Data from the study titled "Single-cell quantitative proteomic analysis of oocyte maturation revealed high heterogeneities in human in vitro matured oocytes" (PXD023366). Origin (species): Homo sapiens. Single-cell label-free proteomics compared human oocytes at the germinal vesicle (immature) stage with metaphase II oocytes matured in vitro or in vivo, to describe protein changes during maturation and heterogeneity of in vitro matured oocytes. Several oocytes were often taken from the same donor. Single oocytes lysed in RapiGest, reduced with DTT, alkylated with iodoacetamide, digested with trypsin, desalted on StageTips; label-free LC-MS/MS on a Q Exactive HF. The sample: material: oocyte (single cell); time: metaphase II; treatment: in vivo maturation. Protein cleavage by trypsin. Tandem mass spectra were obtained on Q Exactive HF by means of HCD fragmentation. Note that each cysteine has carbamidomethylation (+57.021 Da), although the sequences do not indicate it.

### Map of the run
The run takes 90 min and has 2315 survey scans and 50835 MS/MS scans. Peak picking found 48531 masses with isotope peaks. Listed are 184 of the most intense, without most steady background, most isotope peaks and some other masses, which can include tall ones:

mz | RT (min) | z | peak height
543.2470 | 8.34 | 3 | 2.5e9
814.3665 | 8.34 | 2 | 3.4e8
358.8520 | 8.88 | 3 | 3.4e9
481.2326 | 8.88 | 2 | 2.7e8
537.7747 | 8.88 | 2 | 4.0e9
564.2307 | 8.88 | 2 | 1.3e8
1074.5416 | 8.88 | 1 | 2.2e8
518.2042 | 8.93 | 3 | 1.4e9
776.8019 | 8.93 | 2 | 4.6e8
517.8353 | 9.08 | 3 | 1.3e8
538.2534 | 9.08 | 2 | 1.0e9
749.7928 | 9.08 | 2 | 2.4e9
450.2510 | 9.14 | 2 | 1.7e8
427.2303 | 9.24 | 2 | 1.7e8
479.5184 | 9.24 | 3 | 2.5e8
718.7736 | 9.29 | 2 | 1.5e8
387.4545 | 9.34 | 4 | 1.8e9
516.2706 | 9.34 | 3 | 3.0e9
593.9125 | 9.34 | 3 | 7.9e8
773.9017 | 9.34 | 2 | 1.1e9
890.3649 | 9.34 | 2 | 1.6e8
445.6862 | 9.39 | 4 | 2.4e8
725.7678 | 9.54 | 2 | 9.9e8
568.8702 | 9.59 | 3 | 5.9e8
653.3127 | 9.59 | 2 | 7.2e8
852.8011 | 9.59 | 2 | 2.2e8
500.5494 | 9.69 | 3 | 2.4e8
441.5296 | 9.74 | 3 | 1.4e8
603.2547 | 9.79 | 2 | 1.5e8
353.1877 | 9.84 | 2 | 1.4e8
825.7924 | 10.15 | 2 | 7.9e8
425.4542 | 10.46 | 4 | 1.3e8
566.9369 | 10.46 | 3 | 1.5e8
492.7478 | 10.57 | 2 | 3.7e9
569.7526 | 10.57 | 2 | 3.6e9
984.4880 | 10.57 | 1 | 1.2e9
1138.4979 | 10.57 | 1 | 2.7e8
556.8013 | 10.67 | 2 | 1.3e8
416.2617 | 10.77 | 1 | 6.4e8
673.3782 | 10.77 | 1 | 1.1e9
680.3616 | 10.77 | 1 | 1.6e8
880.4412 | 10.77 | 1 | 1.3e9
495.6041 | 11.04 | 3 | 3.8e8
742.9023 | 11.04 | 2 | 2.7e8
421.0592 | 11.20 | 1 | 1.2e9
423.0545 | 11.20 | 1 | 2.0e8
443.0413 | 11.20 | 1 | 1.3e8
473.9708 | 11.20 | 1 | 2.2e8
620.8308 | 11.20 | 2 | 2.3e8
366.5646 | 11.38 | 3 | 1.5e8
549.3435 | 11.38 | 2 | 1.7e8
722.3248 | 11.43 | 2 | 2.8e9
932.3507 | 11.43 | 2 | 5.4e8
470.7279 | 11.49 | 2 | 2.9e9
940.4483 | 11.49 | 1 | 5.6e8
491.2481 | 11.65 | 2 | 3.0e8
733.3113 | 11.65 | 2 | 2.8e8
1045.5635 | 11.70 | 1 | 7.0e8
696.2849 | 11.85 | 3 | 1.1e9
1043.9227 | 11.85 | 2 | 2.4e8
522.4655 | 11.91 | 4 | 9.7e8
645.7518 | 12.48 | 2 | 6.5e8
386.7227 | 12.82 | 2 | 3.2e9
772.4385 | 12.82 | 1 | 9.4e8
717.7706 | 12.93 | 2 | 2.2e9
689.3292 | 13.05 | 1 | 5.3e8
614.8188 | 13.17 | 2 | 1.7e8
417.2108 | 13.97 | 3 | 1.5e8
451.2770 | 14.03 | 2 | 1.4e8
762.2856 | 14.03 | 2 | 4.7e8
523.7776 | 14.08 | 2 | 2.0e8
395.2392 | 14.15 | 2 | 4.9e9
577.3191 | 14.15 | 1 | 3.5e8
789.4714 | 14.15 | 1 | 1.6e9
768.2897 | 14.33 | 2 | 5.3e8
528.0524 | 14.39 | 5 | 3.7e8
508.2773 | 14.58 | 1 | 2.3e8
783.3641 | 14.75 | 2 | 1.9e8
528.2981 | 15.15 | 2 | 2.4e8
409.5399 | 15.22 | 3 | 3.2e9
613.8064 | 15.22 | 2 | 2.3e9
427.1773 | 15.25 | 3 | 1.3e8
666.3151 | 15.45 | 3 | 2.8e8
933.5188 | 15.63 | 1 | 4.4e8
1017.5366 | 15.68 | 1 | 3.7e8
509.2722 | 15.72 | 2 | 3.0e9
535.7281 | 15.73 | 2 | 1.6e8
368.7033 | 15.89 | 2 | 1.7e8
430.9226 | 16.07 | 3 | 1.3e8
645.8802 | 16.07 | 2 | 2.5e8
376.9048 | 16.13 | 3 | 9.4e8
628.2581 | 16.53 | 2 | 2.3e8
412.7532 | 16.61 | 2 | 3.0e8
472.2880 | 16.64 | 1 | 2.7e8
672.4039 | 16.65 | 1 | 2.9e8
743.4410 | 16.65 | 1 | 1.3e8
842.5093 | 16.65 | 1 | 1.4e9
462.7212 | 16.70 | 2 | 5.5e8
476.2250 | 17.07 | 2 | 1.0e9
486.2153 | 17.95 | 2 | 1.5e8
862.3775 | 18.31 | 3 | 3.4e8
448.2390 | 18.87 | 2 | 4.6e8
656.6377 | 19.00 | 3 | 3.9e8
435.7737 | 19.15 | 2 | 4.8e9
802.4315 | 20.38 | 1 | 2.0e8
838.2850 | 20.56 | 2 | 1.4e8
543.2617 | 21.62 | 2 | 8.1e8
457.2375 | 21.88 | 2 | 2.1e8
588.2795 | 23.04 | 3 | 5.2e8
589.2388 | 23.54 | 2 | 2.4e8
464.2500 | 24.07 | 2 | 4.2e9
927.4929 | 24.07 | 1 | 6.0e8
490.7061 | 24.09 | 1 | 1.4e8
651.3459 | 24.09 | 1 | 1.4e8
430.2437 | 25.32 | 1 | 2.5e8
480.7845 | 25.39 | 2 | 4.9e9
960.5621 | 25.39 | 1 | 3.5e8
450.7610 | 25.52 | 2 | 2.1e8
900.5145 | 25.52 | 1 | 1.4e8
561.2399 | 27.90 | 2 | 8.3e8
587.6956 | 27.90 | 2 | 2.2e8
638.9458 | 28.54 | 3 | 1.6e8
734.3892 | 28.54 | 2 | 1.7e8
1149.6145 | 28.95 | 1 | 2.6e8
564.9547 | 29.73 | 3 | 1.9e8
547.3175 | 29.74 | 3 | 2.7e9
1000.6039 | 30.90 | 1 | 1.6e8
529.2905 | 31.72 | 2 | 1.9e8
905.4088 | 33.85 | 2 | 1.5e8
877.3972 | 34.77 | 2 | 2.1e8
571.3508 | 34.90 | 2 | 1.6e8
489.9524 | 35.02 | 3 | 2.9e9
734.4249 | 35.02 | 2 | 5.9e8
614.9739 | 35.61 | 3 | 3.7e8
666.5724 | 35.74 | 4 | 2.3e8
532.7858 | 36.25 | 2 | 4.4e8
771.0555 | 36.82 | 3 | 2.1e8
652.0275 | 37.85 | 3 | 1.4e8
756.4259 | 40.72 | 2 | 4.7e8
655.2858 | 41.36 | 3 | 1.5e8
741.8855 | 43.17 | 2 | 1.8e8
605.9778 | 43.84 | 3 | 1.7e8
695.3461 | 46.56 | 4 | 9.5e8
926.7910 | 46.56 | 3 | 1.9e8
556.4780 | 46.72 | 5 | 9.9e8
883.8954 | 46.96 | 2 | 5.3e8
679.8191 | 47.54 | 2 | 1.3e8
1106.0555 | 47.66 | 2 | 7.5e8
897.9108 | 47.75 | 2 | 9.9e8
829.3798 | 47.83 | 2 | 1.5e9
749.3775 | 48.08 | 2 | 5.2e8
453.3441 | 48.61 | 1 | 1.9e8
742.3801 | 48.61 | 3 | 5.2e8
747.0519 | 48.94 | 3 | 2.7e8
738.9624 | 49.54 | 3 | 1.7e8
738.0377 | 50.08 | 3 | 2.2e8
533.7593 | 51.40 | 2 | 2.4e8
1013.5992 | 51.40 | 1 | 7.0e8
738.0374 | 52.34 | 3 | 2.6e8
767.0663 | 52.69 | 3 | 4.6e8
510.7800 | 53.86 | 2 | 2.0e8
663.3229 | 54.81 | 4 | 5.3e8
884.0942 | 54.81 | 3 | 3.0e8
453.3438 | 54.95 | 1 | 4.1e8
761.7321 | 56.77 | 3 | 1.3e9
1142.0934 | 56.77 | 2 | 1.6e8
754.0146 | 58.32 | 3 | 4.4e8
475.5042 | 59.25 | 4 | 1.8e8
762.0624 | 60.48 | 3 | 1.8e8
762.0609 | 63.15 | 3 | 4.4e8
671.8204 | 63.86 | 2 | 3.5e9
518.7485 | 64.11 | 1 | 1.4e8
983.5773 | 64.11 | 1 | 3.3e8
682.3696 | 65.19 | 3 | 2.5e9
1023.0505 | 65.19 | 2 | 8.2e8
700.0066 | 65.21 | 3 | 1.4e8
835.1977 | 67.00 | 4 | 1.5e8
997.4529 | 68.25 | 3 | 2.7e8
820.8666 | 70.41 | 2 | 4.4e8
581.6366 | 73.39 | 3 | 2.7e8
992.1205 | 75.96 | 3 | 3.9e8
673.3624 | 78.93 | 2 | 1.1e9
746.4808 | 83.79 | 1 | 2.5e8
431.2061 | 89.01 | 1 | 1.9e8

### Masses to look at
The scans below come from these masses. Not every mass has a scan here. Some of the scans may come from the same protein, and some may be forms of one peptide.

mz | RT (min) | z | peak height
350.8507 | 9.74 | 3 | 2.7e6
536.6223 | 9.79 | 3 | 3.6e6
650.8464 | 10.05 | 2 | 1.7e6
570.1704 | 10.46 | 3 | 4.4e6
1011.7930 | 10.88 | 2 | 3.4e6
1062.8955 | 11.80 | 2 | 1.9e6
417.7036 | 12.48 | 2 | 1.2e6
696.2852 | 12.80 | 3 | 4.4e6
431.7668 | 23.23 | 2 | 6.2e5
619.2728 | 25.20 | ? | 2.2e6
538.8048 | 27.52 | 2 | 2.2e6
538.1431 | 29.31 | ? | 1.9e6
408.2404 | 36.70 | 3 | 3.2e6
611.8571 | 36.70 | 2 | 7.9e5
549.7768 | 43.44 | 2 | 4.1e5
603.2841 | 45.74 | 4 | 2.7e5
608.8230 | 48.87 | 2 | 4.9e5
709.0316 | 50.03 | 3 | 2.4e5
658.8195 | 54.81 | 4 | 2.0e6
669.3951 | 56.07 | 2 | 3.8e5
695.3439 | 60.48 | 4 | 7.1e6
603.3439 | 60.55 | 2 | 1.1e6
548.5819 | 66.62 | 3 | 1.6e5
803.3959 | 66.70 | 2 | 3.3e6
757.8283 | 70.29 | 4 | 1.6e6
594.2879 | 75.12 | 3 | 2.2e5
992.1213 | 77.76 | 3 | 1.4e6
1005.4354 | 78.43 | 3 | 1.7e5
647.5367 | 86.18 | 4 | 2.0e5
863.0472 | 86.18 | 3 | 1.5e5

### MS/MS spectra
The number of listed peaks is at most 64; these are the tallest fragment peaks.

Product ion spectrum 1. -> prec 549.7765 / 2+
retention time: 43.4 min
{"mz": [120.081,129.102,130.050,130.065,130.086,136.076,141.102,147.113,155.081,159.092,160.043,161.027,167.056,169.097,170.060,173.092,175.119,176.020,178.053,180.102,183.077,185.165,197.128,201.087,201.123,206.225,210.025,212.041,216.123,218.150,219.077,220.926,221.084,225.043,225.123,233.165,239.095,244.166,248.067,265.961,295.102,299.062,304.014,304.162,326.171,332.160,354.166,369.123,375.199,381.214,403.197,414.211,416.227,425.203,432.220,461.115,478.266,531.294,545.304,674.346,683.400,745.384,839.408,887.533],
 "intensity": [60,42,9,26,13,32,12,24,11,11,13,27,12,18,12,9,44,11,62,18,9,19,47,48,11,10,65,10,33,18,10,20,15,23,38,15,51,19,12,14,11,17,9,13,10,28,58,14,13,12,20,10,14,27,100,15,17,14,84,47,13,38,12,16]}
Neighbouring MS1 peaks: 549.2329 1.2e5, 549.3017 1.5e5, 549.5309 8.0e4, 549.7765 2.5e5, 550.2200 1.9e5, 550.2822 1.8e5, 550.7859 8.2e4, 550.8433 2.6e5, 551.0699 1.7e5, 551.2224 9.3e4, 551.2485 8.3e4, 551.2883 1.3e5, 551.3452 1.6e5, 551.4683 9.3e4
Marked peaks: 175.119 y1 +R | 304.162 y2 +E | 375.199 y3 +A | 432.220 y4 +G | 545.304 y5 +L | 674.346 y6 +E | 745.384 y7 +A | 225.123 b2 +[Gln->pyro-Glu]-QL | 354.166 b3 +E | 425.203 b4 +A | 414.211 y4-H2O | 197.128 a2 | 326.171 a3
Sequence: [Gln->pyro-Glu]-QLEAELGAER (prob. 0.99)

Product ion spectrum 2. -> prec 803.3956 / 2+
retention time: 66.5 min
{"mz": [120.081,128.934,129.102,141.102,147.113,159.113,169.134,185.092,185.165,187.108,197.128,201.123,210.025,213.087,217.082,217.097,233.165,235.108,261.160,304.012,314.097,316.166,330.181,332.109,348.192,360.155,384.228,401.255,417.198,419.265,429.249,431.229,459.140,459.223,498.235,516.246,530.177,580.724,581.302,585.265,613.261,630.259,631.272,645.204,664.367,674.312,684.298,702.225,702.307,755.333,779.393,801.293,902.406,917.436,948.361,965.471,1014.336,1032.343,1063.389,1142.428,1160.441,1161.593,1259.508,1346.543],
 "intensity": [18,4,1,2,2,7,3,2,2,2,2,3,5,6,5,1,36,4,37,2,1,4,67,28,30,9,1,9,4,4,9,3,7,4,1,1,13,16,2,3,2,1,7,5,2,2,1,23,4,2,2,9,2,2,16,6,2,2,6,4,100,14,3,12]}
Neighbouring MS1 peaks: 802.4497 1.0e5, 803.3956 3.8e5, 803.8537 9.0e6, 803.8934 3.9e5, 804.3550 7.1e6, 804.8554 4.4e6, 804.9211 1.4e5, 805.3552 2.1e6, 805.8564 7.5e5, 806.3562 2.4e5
Marked peaks: 147.113 y1 +K | 664.367 y5 | 779.393 y6 +D | 965.471 y7 +W | 1161.593 y9 +PV | 581.302 y9²⁺ | 217.082 b2 +TD | 332.109 b3 +D | 129.102 y1-H2O | 314.097 b3-H2O | 120.081 F immonium
Sequence: TDDIPVWDQEFLK (prob. 0.90)

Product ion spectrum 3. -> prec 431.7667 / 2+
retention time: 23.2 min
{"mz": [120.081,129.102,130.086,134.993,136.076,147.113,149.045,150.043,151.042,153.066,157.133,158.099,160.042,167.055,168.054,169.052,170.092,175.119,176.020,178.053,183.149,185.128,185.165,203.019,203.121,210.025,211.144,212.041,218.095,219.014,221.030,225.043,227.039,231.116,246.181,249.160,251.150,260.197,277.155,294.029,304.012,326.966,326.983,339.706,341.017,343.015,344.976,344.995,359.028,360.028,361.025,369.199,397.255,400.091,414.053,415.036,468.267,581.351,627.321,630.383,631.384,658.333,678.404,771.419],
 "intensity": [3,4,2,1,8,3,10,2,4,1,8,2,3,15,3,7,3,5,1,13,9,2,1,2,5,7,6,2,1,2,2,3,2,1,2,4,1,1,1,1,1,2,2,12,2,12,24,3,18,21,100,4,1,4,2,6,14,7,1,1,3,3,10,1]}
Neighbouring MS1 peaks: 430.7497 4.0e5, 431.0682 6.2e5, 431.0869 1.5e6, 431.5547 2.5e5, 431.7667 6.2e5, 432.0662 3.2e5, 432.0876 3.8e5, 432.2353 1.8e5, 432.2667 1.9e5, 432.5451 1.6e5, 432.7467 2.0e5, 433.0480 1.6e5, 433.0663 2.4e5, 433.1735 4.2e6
Marked peaks: 175.119 y1 +R | 369.199 y3 +GH | 468.267 y4 +V | 581.351 y5 +L | 678.404 y6 +P | 339.706 y6²⁺ | 185.128 b2 +AL | 157.133 a2
Sequence: ALPLVGHR (prob. 0.80)

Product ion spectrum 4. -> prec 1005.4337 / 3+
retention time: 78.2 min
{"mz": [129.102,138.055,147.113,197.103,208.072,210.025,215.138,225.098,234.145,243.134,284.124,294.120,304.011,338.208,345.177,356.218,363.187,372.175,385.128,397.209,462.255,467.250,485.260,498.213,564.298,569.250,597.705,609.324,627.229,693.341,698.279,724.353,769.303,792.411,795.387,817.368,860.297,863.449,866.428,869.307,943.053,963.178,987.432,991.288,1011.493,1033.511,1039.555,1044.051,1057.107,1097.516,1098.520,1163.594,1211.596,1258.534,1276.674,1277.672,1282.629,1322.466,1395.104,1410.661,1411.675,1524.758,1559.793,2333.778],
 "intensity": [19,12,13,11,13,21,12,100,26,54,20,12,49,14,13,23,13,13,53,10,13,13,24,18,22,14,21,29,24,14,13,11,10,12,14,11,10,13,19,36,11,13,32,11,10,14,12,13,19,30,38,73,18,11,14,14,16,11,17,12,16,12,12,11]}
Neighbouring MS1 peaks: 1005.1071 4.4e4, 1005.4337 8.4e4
Marked peaks: 147.113 y1 +K | 234.145 y2 +S | 363.187 y3 +E | 462.255 y4 +V | 609.324 y5 +F | 724.353 y6 +D | 795.387 y7 +A | 866.428 y8 +A | 1163.594 y11 +PSL | 1276.674 y12 +L | 1559.793 y15 +PAD | 225.098 b2 +SH | 385.128 b3 +C | 498.213 b4 +I | 569.250 b5 +A | 129.102 y1-H2O | 345.177 y3-H2O | 197.103 a2 | 284.124 internal PAD | 397.209 internal PADL | 1277.672 y12+i
Sequence: SHCIAEVENDEM[Oxidation]PADLPSLAADFVESK, carrying an aluminium ion in place of three protons (+23.958 Da) at an undetermined site (prob. 0.90)

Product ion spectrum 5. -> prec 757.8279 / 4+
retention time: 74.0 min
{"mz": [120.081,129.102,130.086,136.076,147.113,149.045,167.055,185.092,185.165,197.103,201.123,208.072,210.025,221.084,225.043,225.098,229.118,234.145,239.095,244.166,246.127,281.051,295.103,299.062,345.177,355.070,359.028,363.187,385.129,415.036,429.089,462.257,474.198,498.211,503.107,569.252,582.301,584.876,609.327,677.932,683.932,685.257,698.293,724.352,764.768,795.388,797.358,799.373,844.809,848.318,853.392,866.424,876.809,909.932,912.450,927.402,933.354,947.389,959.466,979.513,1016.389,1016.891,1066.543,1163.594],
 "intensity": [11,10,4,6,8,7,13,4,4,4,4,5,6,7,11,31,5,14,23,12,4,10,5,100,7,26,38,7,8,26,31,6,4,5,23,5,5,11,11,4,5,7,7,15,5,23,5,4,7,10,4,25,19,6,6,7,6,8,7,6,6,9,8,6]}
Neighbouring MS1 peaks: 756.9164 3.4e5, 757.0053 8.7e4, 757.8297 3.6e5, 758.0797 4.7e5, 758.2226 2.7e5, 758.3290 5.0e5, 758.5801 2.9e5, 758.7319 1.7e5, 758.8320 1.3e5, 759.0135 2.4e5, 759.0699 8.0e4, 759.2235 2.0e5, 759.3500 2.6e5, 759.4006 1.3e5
Relative to scan 4, the neutral mass is about 14.00 Da heavier. Shared peaks include scan 4's y2, y3, y4, y5, y6, y7, y8 and y11.
Marked peaks: 147.113 y1 +K | 234.145 y2 +S | 363.187 y3 +E | 462.257 y4 +V | 609.327 y5 +F | 724.352 y6 +D | 795.388 y7 +A | 866.424 y8 +A | 979.513 y9 +L | 1066.543 y10 +S | 1163.594 y11 +P | 582.301 y11²⁺ | 225.098 b2 +SH | 385.129 b3 +C | 498.211 b4 +I | 569.252 b5 +A | 698.293 b6 +E | 797.358 b7 +V | 876.809 b15²⁺ | 933.354 b16²⁺ +L | 129.102 y1-H2O | 130.086 y1-NH3 | 345.177 y3-H2O | 909.932 y17-NH3²⁺ | 1016.389 b18-H2O²⁺ | 1016.891 b18-NH3²⁺ | 197.103 a2 | 474.198 internal CIAE | 120.081 F immonium
Sequence: SHCIAEVENDEM[Oxidation]PADLPSLAADFVESK plus a calcium ion in place of two protons (+37.947 Da), site not determined (prob. 0.90)

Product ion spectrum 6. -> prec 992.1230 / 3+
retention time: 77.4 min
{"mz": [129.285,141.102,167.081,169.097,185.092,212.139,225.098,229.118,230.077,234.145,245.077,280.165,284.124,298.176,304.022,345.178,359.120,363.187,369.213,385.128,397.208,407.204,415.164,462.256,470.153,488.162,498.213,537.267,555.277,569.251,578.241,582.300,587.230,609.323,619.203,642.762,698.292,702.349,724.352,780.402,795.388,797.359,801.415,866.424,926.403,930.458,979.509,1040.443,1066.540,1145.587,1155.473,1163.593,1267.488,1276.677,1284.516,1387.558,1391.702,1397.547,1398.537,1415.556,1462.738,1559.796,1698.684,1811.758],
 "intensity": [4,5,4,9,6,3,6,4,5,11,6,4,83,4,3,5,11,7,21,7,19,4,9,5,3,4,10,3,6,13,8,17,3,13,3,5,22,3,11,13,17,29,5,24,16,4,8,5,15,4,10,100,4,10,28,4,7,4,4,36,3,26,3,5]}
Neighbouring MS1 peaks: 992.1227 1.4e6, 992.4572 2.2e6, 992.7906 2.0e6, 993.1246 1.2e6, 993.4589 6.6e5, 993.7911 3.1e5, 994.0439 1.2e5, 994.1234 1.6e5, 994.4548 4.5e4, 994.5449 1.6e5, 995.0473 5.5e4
Compared with scan 4, this peptide measures about 39.93 Da lighter. Recurring here: scan 4's y4, y5, y6, y7, y8, y11, y12 and y15.
Marked peaks: 234.145 y2 +SK | 363.187 y3 +E | 462.256 y4 +V | 609.323 y5 +F | 724.352 y6 +D | 795.388 y7 +A | 866.424 y8 +A | 979.509 y9 +L | 1066.540 y10 +S | 1163.593 y11 +P | 582.300 y11²⁺ | 1276.677 y12 +L | 1391.702 y13 +D | 1462.738 y14 +A | 1559.796 y15 +P | 780.402 y15²⁺ | 225.098 b2 +SH | 385.128 b3 +C | 498.213 b4 +I | 569.251 b5 +A | 698.292 b6 +E | 797.359 b7 +V | 926.403 b8 +E | 1040.443 b9 +N | 1155.473 b10 +D | 578.241 b10²⁺ | 1284.516 b11 +E | 642.762 b11²⁺ | 1415.556 b12 +M | 1698.684 b15 +PAD | 1811.758 b16 +L | 345.178 y3-H2O | 1145.587 y11-H2O | 1267.488 b11-NH3 | 1397.547 b12-H2O | 1398.537 b12-NH3 | 1387.558 a12 | 141.102 internal PA-CO | 167.081 internal PS-H2O | 169.097 internal PA | 185.092 internal PS | 229.118 internal EV | 230.077 internal ND | 245.077 internal DE | 280.165 internal LPS-H2O | 284.124 internal PAD | 298.176 internal LPS | 359.120 internal END | 369.213 internal PSLA | 397.208 internal PADL | 415.164 internal MPAD | 488.162 internal ENDE | 555.277 internal PSLAAD
Sequence: SHCIAEVENDEMPADLPSLAADFVESK (prob. 0.99)

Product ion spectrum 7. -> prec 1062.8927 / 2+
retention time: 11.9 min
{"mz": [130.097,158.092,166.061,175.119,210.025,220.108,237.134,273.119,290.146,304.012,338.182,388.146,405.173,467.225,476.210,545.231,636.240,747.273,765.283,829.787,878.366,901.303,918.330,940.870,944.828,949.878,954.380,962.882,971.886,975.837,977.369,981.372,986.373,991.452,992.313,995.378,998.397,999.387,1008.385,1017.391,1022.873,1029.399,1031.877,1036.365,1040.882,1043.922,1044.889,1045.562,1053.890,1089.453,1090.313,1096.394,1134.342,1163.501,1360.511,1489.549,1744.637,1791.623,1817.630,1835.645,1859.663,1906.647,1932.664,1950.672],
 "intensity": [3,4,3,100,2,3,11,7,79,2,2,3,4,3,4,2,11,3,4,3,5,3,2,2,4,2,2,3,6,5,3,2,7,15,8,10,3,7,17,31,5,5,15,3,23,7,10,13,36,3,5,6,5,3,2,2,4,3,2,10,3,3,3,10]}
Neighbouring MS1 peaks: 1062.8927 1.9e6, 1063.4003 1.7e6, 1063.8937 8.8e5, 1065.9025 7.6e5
Marked peaks: 175.119 y1 +R | 290.146 y2 +D | 405.173 y3 +D | 476.210 y4 +A | 636.240 y5 +C | 765.283 y6 +E | 878.366 y7 +L | 991.452 y8 +L | 829.787 y13²⁺ | 944.828 y15²⁺ +TE | 237.134 b2 +VH | 338.182 b3 +T | 467.225 b4 +E | 981.372 b8 | 1134.342 b9 +D[Cation:Ca] | 1360.511 b11 +LL | 1489.549 b12 +E | 1835.645 b15 +CAD | 918.330 b15²⁺ | 1950.672 b16 +D | 975.837 b16²⁺ | 158.092 y1-NH3 | 273.119 y2-NH3 | 388.146 y3-NH3 | 747.273 y6-H2O | 1817.630 b15-H2O | 1932.664 b16-H2O | 1053.890 parent-H2O²⁺
Sequence: VHTECCHGDLLECADDR plus a calcium ion in place of two protons (+37.947 Da), site not determined (prob. 0.90)

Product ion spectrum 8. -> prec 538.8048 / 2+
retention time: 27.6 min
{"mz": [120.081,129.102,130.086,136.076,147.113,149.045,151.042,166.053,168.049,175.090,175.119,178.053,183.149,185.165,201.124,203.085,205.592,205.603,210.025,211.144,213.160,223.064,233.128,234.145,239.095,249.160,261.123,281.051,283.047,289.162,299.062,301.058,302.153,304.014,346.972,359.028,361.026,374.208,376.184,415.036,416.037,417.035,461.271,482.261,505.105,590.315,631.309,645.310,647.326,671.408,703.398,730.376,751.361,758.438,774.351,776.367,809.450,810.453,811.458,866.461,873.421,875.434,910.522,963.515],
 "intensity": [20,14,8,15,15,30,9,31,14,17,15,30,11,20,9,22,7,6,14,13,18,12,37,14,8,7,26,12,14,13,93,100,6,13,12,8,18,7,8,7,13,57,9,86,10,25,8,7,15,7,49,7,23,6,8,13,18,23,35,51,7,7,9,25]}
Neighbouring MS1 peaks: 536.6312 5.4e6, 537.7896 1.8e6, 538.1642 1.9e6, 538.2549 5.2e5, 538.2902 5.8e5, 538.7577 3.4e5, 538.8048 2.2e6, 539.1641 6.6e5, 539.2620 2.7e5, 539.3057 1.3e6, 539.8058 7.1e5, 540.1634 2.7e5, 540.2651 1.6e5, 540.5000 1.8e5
Marked peaks: 147.113 y1 +K | 234.145 y2 +S | 461.271 y4 +QV | 590.315 y5 +E | 703.398 y6 +I | 866.461 y7 +Y | 963.515 y8 +P | 482.261 y8²⁺ | 211.144 b2 +IP | 374.208 b3 +Y | 129.102 y1-H2O | 130.086 y1-NH3 | 183.149 a2 | 631.309 internal PYIEQ | 730.376 internal PYIEQV | 136.076 Y immonium
Sequence: IPYIEQVSK (prob. 0.99)

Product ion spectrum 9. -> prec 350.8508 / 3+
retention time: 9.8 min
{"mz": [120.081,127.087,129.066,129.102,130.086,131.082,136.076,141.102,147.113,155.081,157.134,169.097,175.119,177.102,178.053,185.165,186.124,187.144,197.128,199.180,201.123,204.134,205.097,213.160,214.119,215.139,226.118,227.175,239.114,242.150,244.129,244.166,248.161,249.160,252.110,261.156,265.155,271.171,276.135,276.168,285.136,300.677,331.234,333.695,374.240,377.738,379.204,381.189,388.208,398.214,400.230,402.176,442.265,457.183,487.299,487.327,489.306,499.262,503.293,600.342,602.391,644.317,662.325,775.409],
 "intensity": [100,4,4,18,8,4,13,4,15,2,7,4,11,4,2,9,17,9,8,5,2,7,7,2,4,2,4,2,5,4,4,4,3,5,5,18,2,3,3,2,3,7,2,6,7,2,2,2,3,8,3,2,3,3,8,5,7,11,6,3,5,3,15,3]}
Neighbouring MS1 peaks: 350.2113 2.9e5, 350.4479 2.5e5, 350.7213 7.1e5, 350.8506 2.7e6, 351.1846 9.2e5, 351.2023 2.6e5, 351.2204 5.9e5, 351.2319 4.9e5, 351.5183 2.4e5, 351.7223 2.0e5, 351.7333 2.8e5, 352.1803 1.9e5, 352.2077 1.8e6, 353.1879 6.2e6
Marked peaks: 147.113 y1 +K | 261.156 y2 +N | 131.082 y2²⁺ | 398.214 y3 +H | 499.262 y4 +T | 662.325 y5 +Y | 775.409 y6 +L | 388.208 y6²⁺ | 205.097 b2 +FG | 276.135 b3 +A | 129.102 y1-H2O | 130.086 y1-NH3 | 244.129 y2-NH3 | 381.189 y3-NH3 | 644.317 y5-H2O | 379.204 y6-H2O²⁺ | 177.102 a2 | 129.066 internal GA | 239.114 internal TH | 242.150 internal GAL | 252.110 internal HN | 402.176 internal YTH | 120.081 F immonium | 136.076 Y immonium
Sequence: FGALYTHNK (prob. 0.99)

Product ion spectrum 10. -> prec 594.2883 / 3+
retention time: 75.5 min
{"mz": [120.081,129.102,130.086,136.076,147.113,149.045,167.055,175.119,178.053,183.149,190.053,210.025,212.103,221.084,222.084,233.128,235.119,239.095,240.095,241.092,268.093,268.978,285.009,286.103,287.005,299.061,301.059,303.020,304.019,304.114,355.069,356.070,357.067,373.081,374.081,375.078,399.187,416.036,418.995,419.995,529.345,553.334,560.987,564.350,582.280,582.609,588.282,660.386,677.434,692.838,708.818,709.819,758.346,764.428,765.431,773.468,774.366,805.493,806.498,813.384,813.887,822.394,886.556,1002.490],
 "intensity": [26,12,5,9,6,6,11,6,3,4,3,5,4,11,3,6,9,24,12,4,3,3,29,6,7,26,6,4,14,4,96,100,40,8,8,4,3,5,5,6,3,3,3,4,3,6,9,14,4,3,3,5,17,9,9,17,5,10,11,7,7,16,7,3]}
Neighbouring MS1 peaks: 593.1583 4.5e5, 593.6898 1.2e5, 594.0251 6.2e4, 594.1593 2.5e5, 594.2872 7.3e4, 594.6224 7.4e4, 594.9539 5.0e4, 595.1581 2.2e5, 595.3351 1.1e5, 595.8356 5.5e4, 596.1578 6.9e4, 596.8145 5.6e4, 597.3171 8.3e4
Marked peaks: -
Sequence: unidentified

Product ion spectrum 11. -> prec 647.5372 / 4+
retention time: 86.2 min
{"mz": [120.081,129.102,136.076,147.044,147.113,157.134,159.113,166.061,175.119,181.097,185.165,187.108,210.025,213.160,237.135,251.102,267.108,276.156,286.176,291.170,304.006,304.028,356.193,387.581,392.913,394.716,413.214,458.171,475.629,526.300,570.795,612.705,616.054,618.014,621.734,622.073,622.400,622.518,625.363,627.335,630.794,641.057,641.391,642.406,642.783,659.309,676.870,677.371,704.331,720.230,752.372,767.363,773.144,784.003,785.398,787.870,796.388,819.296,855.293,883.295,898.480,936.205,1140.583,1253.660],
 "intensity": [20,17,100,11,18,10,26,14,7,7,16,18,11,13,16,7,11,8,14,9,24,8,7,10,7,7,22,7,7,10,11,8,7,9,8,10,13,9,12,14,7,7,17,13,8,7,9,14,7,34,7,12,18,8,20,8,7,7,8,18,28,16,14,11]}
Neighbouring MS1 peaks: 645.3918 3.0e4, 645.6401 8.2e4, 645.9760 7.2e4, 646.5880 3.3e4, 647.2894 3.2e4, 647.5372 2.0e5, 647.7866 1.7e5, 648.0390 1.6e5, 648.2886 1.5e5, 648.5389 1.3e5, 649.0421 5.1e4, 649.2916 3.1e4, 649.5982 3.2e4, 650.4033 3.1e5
Marked peaks: 147.113 y1 +K | 276.156 y2 +E | 413.214 y3 +H | 526.300 y4 +L | 625.363 y5 +V | 785.398 y6 +C | 898.480 y7 +L | 1140.583 y9 +NQ | 570.795 y9²⁺ | 1253.660 y10 +L | 627.335 y10²⁺ | 676.870 y11²⁺ +V | 773.144 b6 | 936.205 b7 +Y | 129.102 y1-H2O | 181.097 b2-CH4SO | 286.176 internal SVV | 356.193 internal LNQ | 136.076 Y immonium | 677.371 y11²⁺+i
Sequence: M[Oxidation]PCAEDYLSVVLNQLCVLHEK plus an iron(III) ion in place of three protons (+52.911 Da), site not determined (prob. 0.90)

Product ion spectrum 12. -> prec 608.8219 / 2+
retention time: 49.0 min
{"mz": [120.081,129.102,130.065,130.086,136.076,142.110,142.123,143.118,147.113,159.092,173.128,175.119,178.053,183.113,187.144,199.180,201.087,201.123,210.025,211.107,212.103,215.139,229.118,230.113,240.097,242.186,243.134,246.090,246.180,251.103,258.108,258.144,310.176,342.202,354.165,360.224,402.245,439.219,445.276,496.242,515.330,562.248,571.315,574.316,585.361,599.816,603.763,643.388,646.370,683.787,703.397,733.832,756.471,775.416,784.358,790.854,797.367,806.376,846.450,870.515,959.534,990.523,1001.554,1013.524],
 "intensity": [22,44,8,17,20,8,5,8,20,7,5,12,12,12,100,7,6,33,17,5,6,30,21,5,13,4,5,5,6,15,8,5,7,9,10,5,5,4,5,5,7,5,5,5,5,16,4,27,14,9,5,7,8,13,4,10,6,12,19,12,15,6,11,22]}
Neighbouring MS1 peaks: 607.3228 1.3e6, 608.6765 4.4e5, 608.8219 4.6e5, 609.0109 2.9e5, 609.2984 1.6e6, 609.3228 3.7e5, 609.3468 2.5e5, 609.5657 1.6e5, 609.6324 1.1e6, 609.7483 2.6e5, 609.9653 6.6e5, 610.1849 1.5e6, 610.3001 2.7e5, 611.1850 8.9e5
Marked peaks: 175.119 y1 +R | 402.245 y3 +NL | 515.330 y4 +L | 646.370 y5 +M | 775.416 y6 +E | 846.450 y7 +A | 959.534 y8 +L | 258.108 b2 +QE | 240.097 b2-H2O | 354.165 b3-NH3 | 230.113 a2 | 599.816 parent-H2O²⁺
Sequence: QELAEMLNLR (prob. 0.99)
Another precursor seems to contribute: EVIDLLKPDQVEGIQK (3+), giving 147.113 y1 | 229.118 b2 | 342.202 b3 | 445.276 y4 | 574.316 y5 | 1013.524 y9

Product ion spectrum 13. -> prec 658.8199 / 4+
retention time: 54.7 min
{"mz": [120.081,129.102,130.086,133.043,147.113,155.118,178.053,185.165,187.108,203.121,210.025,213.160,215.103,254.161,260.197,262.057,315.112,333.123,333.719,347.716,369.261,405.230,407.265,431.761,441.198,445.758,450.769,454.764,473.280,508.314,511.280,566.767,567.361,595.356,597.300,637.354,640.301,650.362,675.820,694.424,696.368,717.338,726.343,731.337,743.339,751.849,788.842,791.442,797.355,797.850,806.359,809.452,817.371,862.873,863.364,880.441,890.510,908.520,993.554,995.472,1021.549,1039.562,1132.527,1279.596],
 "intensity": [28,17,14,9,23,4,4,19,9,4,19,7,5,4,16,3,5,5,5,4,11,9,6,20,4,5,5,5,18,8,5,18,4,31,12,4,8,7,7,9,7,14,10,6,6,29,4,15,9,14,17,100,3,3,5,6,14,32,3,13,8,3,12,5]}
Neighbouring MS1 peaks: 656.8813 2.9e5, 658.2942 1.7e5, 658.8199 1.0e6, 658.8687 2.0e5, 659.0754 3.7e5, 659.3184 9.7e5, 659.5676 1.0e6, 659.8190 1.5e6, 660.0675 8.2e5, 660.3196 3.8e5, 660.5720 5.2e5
Marked peaks: -
Sequence: unknown

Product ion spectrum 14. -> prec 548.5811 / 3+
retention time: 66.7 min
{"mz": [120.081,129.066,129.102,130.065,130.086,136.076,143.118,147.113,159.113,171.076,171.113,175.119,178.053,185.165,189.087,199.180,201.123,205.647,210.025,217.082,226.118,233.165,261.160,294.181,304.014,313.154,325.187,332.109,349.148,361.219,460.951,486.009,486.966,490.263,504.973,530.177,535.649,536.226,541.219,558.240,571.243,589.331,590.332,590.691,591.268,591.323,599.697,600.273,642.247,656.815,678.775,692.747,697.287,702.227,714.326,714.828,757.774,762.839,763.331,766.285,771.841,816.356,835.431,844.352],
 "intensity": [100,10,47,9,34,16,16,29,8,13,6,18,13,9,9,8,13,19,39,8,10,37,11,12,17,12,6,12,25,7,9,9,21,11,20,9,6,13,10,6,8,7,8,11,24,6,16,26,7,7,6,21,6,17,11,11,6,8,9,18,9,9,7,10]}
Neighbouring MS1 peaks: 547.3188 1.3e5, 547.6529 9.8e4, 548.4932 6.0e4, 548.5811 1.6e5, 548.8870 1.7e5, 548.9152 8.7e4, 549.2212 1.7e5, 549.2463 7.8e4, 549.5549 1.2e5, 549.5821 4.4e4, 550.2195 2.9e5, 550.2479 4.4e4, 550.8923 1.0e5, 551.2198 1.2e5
Marked peaks: 147.113 y1 +K | 600.273 y9²⁺ | 656.815 y10²⁺ +I | 714.326 y11²⁺ +D | 771.841 y12²⁺ +D | 217.082 b2 +TD | 332.109 b3 +D | 129.102 y1-H2O | 130.086 y1-NH3 | 591.268 y9-H2O²⁺ | 762.839 y12-H2O²⁺ | 763.331 y12-NH3²⁺ | 189.087 a2 | 120.081 F immonium | 714.828 y11²⁺+i
Sequence: TDDIPVWDQEFLK with a calcium ion in place of two protons (+37.947 Da) (unlocalised) (prob. 0.40)

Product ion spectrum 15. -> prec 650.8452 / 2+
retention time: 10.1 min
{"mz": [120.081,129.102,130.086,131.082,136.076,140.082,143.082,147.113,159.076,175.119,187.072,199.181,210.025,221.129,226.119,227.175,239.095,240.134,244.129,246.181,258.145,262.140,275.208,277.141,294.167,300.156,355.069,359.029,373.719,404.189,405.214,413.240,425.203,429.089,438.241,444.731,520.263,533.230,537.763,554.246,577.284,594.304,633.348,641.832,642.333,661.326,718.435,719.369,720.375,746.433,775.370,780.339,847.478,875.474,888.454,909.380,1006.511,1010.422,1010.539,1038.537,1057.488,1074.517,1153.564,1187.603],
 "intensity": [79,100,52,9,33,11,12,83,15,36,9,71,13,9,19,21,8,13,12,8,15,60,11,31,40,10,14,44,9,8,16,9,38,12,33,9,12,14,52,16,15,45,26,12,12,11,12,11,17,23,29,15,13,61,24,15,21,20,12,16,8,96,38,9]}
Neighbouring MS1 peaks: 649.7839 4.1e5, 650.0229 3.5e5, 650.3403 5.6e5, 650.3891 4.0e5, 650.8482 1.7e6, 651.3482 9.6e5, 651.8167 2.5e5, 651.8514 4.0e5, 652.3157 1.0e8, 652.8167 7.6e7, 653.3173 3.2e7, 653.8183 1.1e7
Marked peaks: 175.119 y1 +R | 404.189 y3 +ND | 533.230 y4 +E | 661.326 y5 +K | 775.370 y6 +N | 888.454 y7 +L | 444.731 y7²⁺ | 1074.517 y9 +GE | 537.763 y9²⁺ | 1187.603 y10 +I | 594.304 y10²⁺ | 227.175 b2 +II | 413.240 b4 +GE | 1057.488 y9-NH3 | 199.181 a2 | 642.333 parent-NH3²⁺ | 300.156 internal IGE
Sequence: IIGELNKENDR (prob. 0.99)
Another precursor seems to contribute: HRPELIEYDK (2+), giving 147.113 y1 | 262.140 y2 | 294.167 b2 | 425.203 y3 | 520.263 b4 | 554.246 y4 | 633.348 b5 | 746.433 b6 | 875.474 b7 | 1006.511 y8 | 1038.537 b8 | 1153.564 b9

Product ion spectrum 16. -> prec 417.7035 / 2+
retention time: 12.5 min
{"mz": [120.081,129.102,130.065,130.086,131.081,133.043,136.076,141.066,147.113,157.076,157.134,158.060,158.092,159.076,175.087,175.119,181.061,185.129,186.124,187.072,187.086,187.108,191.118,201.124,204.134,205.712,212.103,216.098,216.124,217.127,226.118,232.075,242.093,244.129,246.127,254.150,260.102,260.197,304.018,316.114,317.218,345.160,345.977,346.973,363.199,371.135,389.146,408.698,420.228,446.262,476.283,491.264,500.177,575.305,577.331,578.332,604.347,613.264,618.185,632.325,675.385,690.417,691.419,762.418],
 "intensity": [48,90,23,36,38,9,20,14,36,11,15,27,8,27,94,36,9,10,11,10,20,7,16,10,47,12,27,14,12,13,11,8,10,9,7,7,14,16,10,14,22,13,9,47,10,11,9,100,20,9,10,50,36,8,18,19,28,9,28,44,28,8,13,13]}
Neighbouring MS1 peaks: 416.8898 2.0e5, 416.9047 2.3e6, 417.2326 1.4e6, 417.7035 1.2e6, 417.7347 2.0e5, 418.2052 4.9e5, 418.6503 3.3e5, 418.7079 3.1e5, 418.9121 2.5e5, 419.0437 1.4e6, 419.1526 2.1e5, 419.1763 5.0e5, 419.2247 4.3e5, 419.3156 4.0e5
Marked peaks: 147.113 y1 +K | 260.197 y2 +L | 317.218 y3 +G | 446.262 y4 +E | 575.305 y5 +E | 260.102 b2 +MQ | 389.146 b3 +E | 129.102 y1-H2O | 130.086 y1-NH3 | 242.093 b2-H2O | 371.135 b3-H2O | 500.177 b4-H2O | 408.698 parent-H2O²⁺ | 316.114 internal EEG
Sequence: MQEEGLK (prob. 0.55); alternatively MAGELADK (prob. 0.30); alternatively AMGDAEIK (prob. 0.05)
Different peptides fit this precursor.

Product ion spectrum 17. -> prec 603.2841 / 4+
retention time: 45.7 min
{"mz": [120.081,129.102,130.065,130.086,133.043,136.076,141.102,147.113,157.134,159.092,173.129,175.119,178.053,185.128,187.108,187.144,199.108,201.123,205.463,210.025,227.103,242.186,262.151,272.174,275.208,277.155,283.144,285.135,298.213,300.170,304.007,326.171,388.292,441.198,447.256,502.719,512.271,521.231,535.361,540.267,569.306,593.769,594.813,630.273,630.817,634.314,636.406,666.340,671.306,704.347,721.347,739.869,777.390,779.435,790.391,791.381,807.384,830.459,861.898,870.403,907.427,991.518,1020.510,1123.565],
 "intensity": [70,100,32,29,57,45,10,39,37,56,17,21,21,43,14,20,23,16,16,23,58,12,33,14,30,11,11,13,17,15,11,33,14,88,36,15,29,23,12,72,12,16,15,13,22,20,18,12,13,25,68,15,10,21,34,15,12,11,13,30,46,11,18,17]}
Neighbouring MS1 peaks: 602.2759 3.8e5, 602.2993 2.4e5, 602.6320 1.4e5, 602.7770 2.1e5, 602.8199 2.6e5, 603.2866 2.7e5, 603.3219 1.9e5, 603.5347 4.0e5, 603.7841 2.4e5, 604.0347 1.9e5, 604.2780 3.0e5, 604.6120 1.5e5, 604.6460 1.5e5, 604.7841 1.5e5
Marked peaks: 147.113 y1 +K | 275.208 y2 +K | 388.292 y3 +L | 535.361 y4 +F | 636.406 y5 +T | 1123.565 y9 | 630.817 y10²⁺ +H | 704.347 y11²⁺ +F | 739.869 y12²⁺ +A | 790.391 y13²⁺ +T | 870.403 y14²⁺ +C | 227.103 b2 +PE | 326.171 b3 +V | 441.198 b4 +D | 540.267 b5 +V | 671.306 b6 +M | 129.102 y1-H2O | 130.086 y1-NH3 | 991.518 y8-NH3 | 861.898 y14-NH3²⁺ | 199.108 a2 | 512.271 a5 | 120.081 F immonium | 133.043 C(cam) immonium
Sequence: PEVDVMCTAFHDNEETFLKK (prob. 0.99)

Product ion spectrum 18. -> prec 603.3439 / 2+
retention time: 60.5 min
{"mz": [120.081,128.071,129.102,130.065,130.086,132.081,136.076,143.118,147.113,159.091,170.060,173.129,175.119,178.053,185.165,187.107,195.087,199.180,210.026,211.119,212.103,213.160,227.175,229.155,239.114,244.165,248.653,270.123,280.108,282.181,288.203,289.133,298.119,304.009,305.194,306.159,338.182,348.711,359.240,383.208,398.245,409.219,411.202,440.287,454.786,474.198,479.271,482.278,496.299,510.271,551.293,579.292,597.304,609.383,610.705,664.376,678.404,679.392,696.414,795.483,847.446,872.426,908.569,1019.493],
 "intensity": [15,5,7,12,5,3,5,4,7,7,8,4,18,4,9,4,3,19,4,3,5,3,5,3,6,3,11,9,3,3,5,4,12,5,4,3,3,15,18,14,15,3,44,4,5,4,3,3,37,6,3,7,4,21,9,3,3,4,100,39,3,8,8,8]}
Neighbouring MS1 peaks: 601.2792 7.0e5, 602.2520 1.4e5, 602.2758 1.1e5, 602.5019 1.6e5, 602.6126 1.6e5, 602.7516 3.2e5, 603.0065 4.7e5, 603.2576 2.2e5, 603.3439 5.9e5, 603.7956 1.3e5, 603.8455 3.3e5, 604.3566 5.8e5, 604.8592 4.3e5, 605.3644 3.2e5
Marked peaks: 175.119 y1 +R | 288.203 y2 +I | 359.240 y3 +A | 496.299 y4 +H | 609.383 y5 +I | 305.194 y5²⁺ | 696.414 y6 +S | 348.711 y6²⁺ | 795.483 y7 +V | 398.245 y7²⁺ | 908.569 y8 +L | 454.786 y8²⁺ | 298.119 b2 +[Gln->pyro-Glu]-QW | 411.202 b3 +L | 510.271 b4 +V | 597.304 b5 +S | 847.446 b7 +IH | 479.271 y4-NH3 | 678.404 y6-H2O | 679.392 y6-NH3 | 280.108 b2-H2O | 579.292 b5-H2O | 270.123 a2 | 383.208 a3 | 482.278 a4 | 185.165 internal LV-CO | 187.107 internal VS | 213.160 internal LV | 338.182 internal SIH | 409.219 internal SIHA | 159.091 W immonium
Sequence: [Gln->pyro-Glu]-QWLVSIHAIR (prob. 0.99)

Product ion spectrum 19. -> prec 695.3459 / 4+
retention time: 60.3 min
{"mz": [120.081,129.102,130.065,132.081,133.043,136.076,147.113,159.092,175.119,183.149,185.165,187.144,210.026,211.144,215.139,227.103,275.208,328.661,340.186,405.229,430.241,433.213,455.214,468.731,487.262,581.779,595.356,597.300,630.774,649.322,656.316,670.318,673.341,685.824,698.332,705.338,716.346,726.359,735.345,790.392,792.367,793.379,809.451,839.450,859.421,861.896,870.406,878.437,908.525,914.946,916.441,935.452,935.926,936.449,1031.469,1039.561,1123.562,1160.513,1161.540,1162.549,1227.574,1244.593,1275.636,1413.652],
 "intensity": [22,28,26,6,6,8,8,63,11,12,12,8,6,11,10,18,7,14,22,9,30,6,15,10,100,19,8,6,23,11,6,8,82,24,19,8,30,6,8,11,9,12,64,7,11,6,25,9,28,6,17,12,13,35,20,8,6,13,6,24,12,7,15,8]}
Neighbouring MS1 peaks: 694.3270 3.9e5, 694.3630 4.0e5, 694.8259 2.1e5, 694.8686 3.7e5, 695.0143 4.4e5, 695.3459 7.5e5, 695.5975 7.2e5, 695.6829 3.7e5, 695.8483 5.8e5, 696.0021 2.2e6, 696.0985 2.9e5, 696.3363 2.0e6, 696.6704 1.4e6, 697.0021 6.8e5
Compared with scan 17, this peptide measures about 368.25 Da heavier. Shared peaks include that scan's y1, y2, y9, y13²⁺ and y14²⁺. Shifted by that mass: scan 17's b2 to 595.356 (b5 here), b4 to 809.451 (b7 here), b5 to 908.525 (b8 here), b6 to 1039.561 (b9 here).
Marked peaks: 147.113 y1 +K | 275.208 y2 +K | 1123.562 y9 | 790.392 y13²⁺ | 870.406 y14²⁺ +C | 935.926 y15²⁺ +M | 595.356 b5 | 809.451 b7 +VD | 405.229 b7²⁺ | 908.525 b8 +V | 1039.561 b9 +M | 129.102 y1-H2O | 861.896 y14-NH3²⁺ | 185.165 a2 | 120.081 F immonium | 133.043 C(cam) immonium
Sequence: LVRPEVDVMCTAFHDNEETFLKK (prob. 0.90)
Another precursor seems to contribute: DKEETLPLEDGWWGPGTR (3+), giving 175.119 y1 | 430.241 y4 | 487.262 y5 | 673.341 y6 | 716.346 b6 | 859.421 y7 | 916.441 y8 | 1031.469 y9 | 1160.513 y10 | 1227.574 b11 | 1413.652 b12

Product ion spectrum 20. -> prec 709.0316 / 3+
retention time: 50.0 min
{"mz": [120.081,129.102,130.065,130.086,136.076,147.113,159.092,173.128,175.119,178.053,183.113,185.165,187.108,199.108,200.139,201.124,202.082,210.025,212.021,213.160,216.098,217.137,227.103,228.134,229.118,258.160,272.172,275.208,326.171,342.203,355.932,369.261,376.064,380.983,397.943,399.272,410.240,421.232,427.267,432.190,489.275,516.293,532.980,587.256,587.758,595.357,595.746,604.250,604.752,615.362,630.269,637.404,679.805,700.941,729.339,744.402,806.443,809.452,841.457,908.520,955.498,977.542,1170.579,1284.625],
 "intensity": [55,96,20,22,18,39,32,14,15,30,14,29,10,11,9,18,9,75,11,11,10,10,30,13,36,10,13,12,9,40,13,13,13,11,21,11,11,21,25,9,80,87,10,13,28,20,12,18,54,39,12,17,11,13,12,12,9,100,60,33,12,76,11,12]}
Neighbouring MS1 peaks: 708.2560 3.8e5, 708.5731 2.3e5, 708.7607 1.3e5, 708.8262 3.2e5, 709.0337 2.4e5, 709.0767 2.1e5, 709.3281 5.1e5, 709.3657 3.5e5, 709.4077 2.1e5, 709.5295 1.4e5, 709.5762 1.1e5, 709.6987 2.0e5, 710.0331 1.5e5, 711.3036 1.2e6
Marked peaks: 175.119 y1 +R | 272.172 y2 +P | 516.293 y4 +PF | 615.362 y5 +V | 744.402 y6 +E | 841.457 y7 +P | 421.232 y7²⁺ | 955.498 y8 +N | 200.139 b2 +KA | 427.267 b4 +NI | 637.404 b6 +PI | 1170.579 b11 | 1284.625 b12 +N | 183.113 b2-NH3 | 410.240 b4-NH3 | 399.272 a4 | 326.171 internal PEV | 120.081 F immonium
Sequence: KANIPIMDTGENPEVPFPR (prob. 0.99)

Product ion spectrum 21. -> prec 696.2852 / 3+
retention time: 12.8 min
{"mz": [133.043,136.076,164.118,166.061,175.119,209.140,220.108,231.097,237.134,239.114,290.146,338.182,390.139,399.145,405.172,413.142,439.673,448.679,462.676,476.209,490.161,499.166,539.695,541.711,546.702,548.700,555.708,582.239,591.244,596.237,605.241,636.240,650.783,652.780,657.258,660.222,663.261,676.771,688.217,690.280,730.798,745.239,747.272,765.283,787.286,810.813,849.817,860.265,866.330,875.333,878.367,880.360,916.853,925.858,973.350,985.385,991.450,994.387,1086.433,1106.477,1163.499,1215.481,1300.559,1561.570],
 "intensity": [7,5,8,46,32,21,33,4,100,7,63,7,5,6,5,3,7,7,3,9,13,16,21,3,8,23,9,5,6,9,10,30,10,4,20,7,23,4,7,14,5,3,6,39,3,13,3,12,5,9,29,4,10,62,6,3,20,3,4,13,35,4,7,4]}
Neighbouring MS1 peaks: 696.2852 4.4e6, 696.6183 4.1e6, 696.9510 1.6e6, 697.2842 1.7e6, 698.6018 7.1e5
Against scan 7, this peptide measures about 37.94 Da lighter. The peaks in common include that scan's y1, y2, y3, y4, y5, y6, y7 and y8. Moved by the same mass, divided by the ion's charge: that scan's y13²⁺ to 810.813, y15²⁺ to 925.858.
Marked peaks: 175.119 y1 +R | 290.146 y2 +D | 405.172 y3 +D | 476.209 y4 +A | 636.240 y5 +C | 765.283 y6 +E | 878.367 y7 +L | 991.450 y8 +L | 1106.477 y9 +D | 1163.499 y10 +G | 1300.559 y11 +H | 650.783 y11²⁺ | 730.798 y12²⁺ +C | 810.813 y13²⁺ +C | 875.333 y14²⁺ +E | 925.858 y15²⁺ +T | 994.387 y16²⁺ +H | 663.261 y16³⁺ | 237.134 b2 +VH | 338.182 b3 +T | 787.286 b6 +ECC | 462.676 b7²⁺ +H | 548.700 b9²⁺ +GD | 605.241 b10²⁺ +L | 747.272 y6-H2O | 866.330 y14-H2O²⁺ | 916.853 y15-H2O²⁺ | 985.385 y16-H2O²⁺ | 539.695 b9-H2O²⁺ | 596.237 b10-H2O²⁺ | 652.780 b11-H2O²⁺ | 209.140 a2 | 690.280 parent-H2O³⁺ | 231.097 internal TE | 239.114 internal HT | 133.043 C(cam) immonium
Sequence: VHTECCHGDLLECADDR (prob. 0.99)

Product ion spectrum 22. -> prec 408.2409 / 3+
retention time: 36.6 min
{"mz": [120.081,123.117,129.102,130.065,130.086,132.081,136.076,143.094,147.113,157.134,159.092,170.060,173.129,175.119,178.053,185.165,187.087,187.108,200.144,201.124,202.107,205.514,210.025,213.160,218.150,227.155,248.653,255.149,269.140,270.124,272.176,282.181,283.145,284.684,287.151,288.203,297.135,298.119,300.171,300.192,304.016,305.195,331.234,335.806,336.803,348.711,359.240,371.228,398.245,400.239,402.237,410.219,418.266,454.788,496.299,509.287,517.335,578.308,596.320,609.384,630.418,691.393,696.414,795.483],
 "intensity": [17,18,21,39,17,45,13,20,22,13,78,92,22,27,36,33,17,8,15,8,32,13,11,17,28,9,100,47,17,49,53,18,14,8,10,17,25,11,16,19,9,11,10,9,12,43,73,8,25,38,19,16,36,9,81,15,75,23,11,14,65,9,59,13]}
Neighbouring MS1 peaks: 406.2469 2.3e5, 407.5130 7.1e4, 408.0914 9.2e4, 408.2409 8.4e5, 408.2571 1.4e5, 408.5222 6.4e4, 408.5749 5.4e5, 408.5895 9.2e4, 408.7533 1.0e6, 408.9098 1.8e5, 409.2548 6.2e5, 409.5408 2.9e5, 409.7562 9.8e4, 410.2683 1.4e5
Against scan 18, the neutral mass is about 17.03 Da heavier. The peaks in common include that scan's y4, y5, y5²⁺, y6, y6²⁺, y7, y7²⁺ and y8²⁺.
Marked peaks: 175.119 y1 +R | 288.203 y2 +I | 359.240 y3 +A | 496.299 y4 +H | 248.653 y4²⁺ | 609.384 y5 +I | 305.195 y5²⁺ | 696.414 y6 +S | 348.711 y6²⁺ | 795.483 y7 +V | 398.245 y7²⁺ | 454.788 y8²⁺ +L | 297.135 b2-H2O | 298.119 b2-NH3 | 410.219 b3-H2O | 509.287 b4-H2O | 596.320 b5-H2O | 287.151 a2 | 400.239 a3 | 402.237 parent-H2O³⁺ | 282.181 internal LVS-H2O | 300.192 internal LVS | 159.092 W immonium
Sequence: QWLVSIHAIR (prob. 0.99)

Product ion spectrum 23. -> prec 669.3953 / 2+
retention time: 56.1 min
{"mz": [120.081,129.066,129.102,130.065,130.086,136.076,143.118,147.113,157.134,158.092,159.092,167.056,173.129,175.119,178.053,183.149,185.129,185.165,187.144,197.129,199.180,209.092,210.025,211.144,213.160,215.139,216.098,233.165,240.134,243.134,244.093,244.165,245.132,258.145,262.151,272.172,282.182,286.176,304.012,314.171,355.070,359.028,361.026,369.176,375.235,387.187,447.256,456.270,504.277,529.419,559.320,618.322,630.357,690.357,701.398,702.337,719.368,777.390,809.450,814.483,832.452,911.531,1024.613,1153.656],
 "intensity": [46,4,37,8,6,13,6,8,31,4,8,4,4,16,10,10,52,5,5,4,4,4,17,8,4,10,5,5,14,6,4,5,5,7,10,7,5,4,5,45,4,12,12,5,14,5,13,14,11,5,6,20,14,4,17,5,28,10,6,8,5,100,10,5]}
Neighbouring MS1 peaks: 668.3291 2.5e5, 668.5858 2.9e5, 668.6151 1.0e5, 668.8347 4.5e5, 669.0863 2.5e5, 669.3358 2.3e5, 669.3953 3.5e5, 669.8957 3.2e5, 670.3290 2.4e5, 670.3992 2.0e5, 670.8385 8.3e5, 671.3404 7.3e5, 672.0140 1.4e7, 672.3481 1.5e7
Marked peaks: 175.119 y1 +R | 272.172 y2 +P | 559.320 y5 +SSI | 630.357 y6 +A | 701.398 y7 +A | 814.483 y8 +L | 911.531 y9 +P | 456.270 y9²⁺ | 1024.613 y10 +L | 1153.656 y11 +E | 185.129 b2 +AL | 314.171 b3 +E | 158.092 y1-NH3 | 157.134 a2 | 286.176 a3 | 183.149 internal LP-CO | 211.144 internal LP | 215.139 internal LE-CO | 243.134 internal LE | 282.182 internal PLA
Sequence: ALELPLAASSIPR (prob. 0.99)

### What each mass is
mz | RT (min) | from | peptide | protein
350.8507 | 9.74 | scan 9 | FGALYTHNK | ACCSL
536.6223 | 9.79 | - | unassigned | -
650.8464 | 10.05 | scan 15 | IIGELNKENDR | GTPBP10
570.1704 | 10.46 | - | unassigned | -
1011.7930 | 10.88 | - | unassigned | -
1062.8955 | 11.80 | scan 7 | VHTECCHGDLLECADDR plus a calcium ion in place of two protons (+37.947 Da), site not determined | ALB
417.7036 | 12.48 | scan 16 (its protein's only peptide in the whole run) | MQEEGLK (uncertain) | RAB44, if the peptide is right (rests on one peptide)
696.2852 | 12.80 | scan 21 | VHTECCHGDLLECADDR | ALB
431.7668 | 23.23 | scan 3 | ALPLVGHR (uncertain) | PDIA4, if the peptide is right
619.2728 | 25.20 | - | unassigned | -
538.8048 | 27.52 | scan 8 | IPYIEQVSK | DPPA5
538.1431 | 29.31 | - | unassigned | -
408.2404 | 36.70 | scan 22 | QWLVSIHAIR | PPM1F
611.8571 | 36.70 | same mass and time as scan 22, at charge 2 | QWLVSIHAIR | PPM1F
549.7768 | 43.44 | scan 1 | [Gln->pyro-Glu]-QLEAELGAER | SPR
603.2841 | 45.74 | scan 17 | PEVDVMCTAFHDNEETFLKK | ALB
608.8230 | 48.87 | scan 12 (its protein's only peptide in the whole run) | QELAEMLNLR | TPRXL (rests on one peptide)
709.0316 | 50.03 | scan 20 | KANIPIMDTGENPEVPFPR | ATP6V0A1
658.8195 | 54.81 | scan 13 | unassigned | -
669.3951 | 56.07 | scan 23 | ALELPLAASSIPR | MAP1S
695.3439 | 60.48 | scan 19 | LVRPEVDVMCTAFHDNEETFLKK | ALB
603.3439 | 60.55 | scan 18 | [Gln->pyro-Glu]-QWLVSIHAIR | PPM1F
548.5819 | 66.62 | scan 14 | TDDIPVWDQEFLK and a calcium ion in place of two protons (+37.947 Da), position not fixed by the fragments (only a guess) | SKP1, if the peptide is right
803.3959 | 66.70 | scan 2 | TDDIPVWDQEFLK | SKP1
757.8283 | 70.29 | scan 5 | SHCIAEVENDEM[Oxidation]PADLPSLAADFVESK plus a calcium ion in place of two protons (+37.947 Da), site not determined | ALB
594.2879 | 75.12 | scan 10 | unassigned | -
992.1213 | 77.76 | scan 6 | SHCIAEVENDEMPADLPSLAADFVESK | ALB
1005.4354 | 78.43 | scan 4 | SHCIAEVENDEM[Oxidation]PADLPSLAADFVESK with an aluminium ion in place of three protons (+23.958 Da) (unlocalised) | ALB
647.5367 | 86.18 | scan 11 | M[Oxidation]PCAEDYLSVVLNQLCVLHEK with an iron(III) ion in place of three protons (+52.911 Da) (unlocalised) | ALB
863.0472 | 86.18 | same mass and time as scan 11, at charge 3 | M[Oxidation]PCAEDYLSVVLNQLCVLHEK + an iron(III) ion in place of three protons (+52.911 Da) (site open) | ALB

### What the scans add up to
- Scans 4, 5, 6, 7, 11, 17, 19 and 21: 5 peptides of Albumin (ALB, P02768). These scans cover residues 139-161, 265-281, 311-337 and 470-490 of its 609 residues.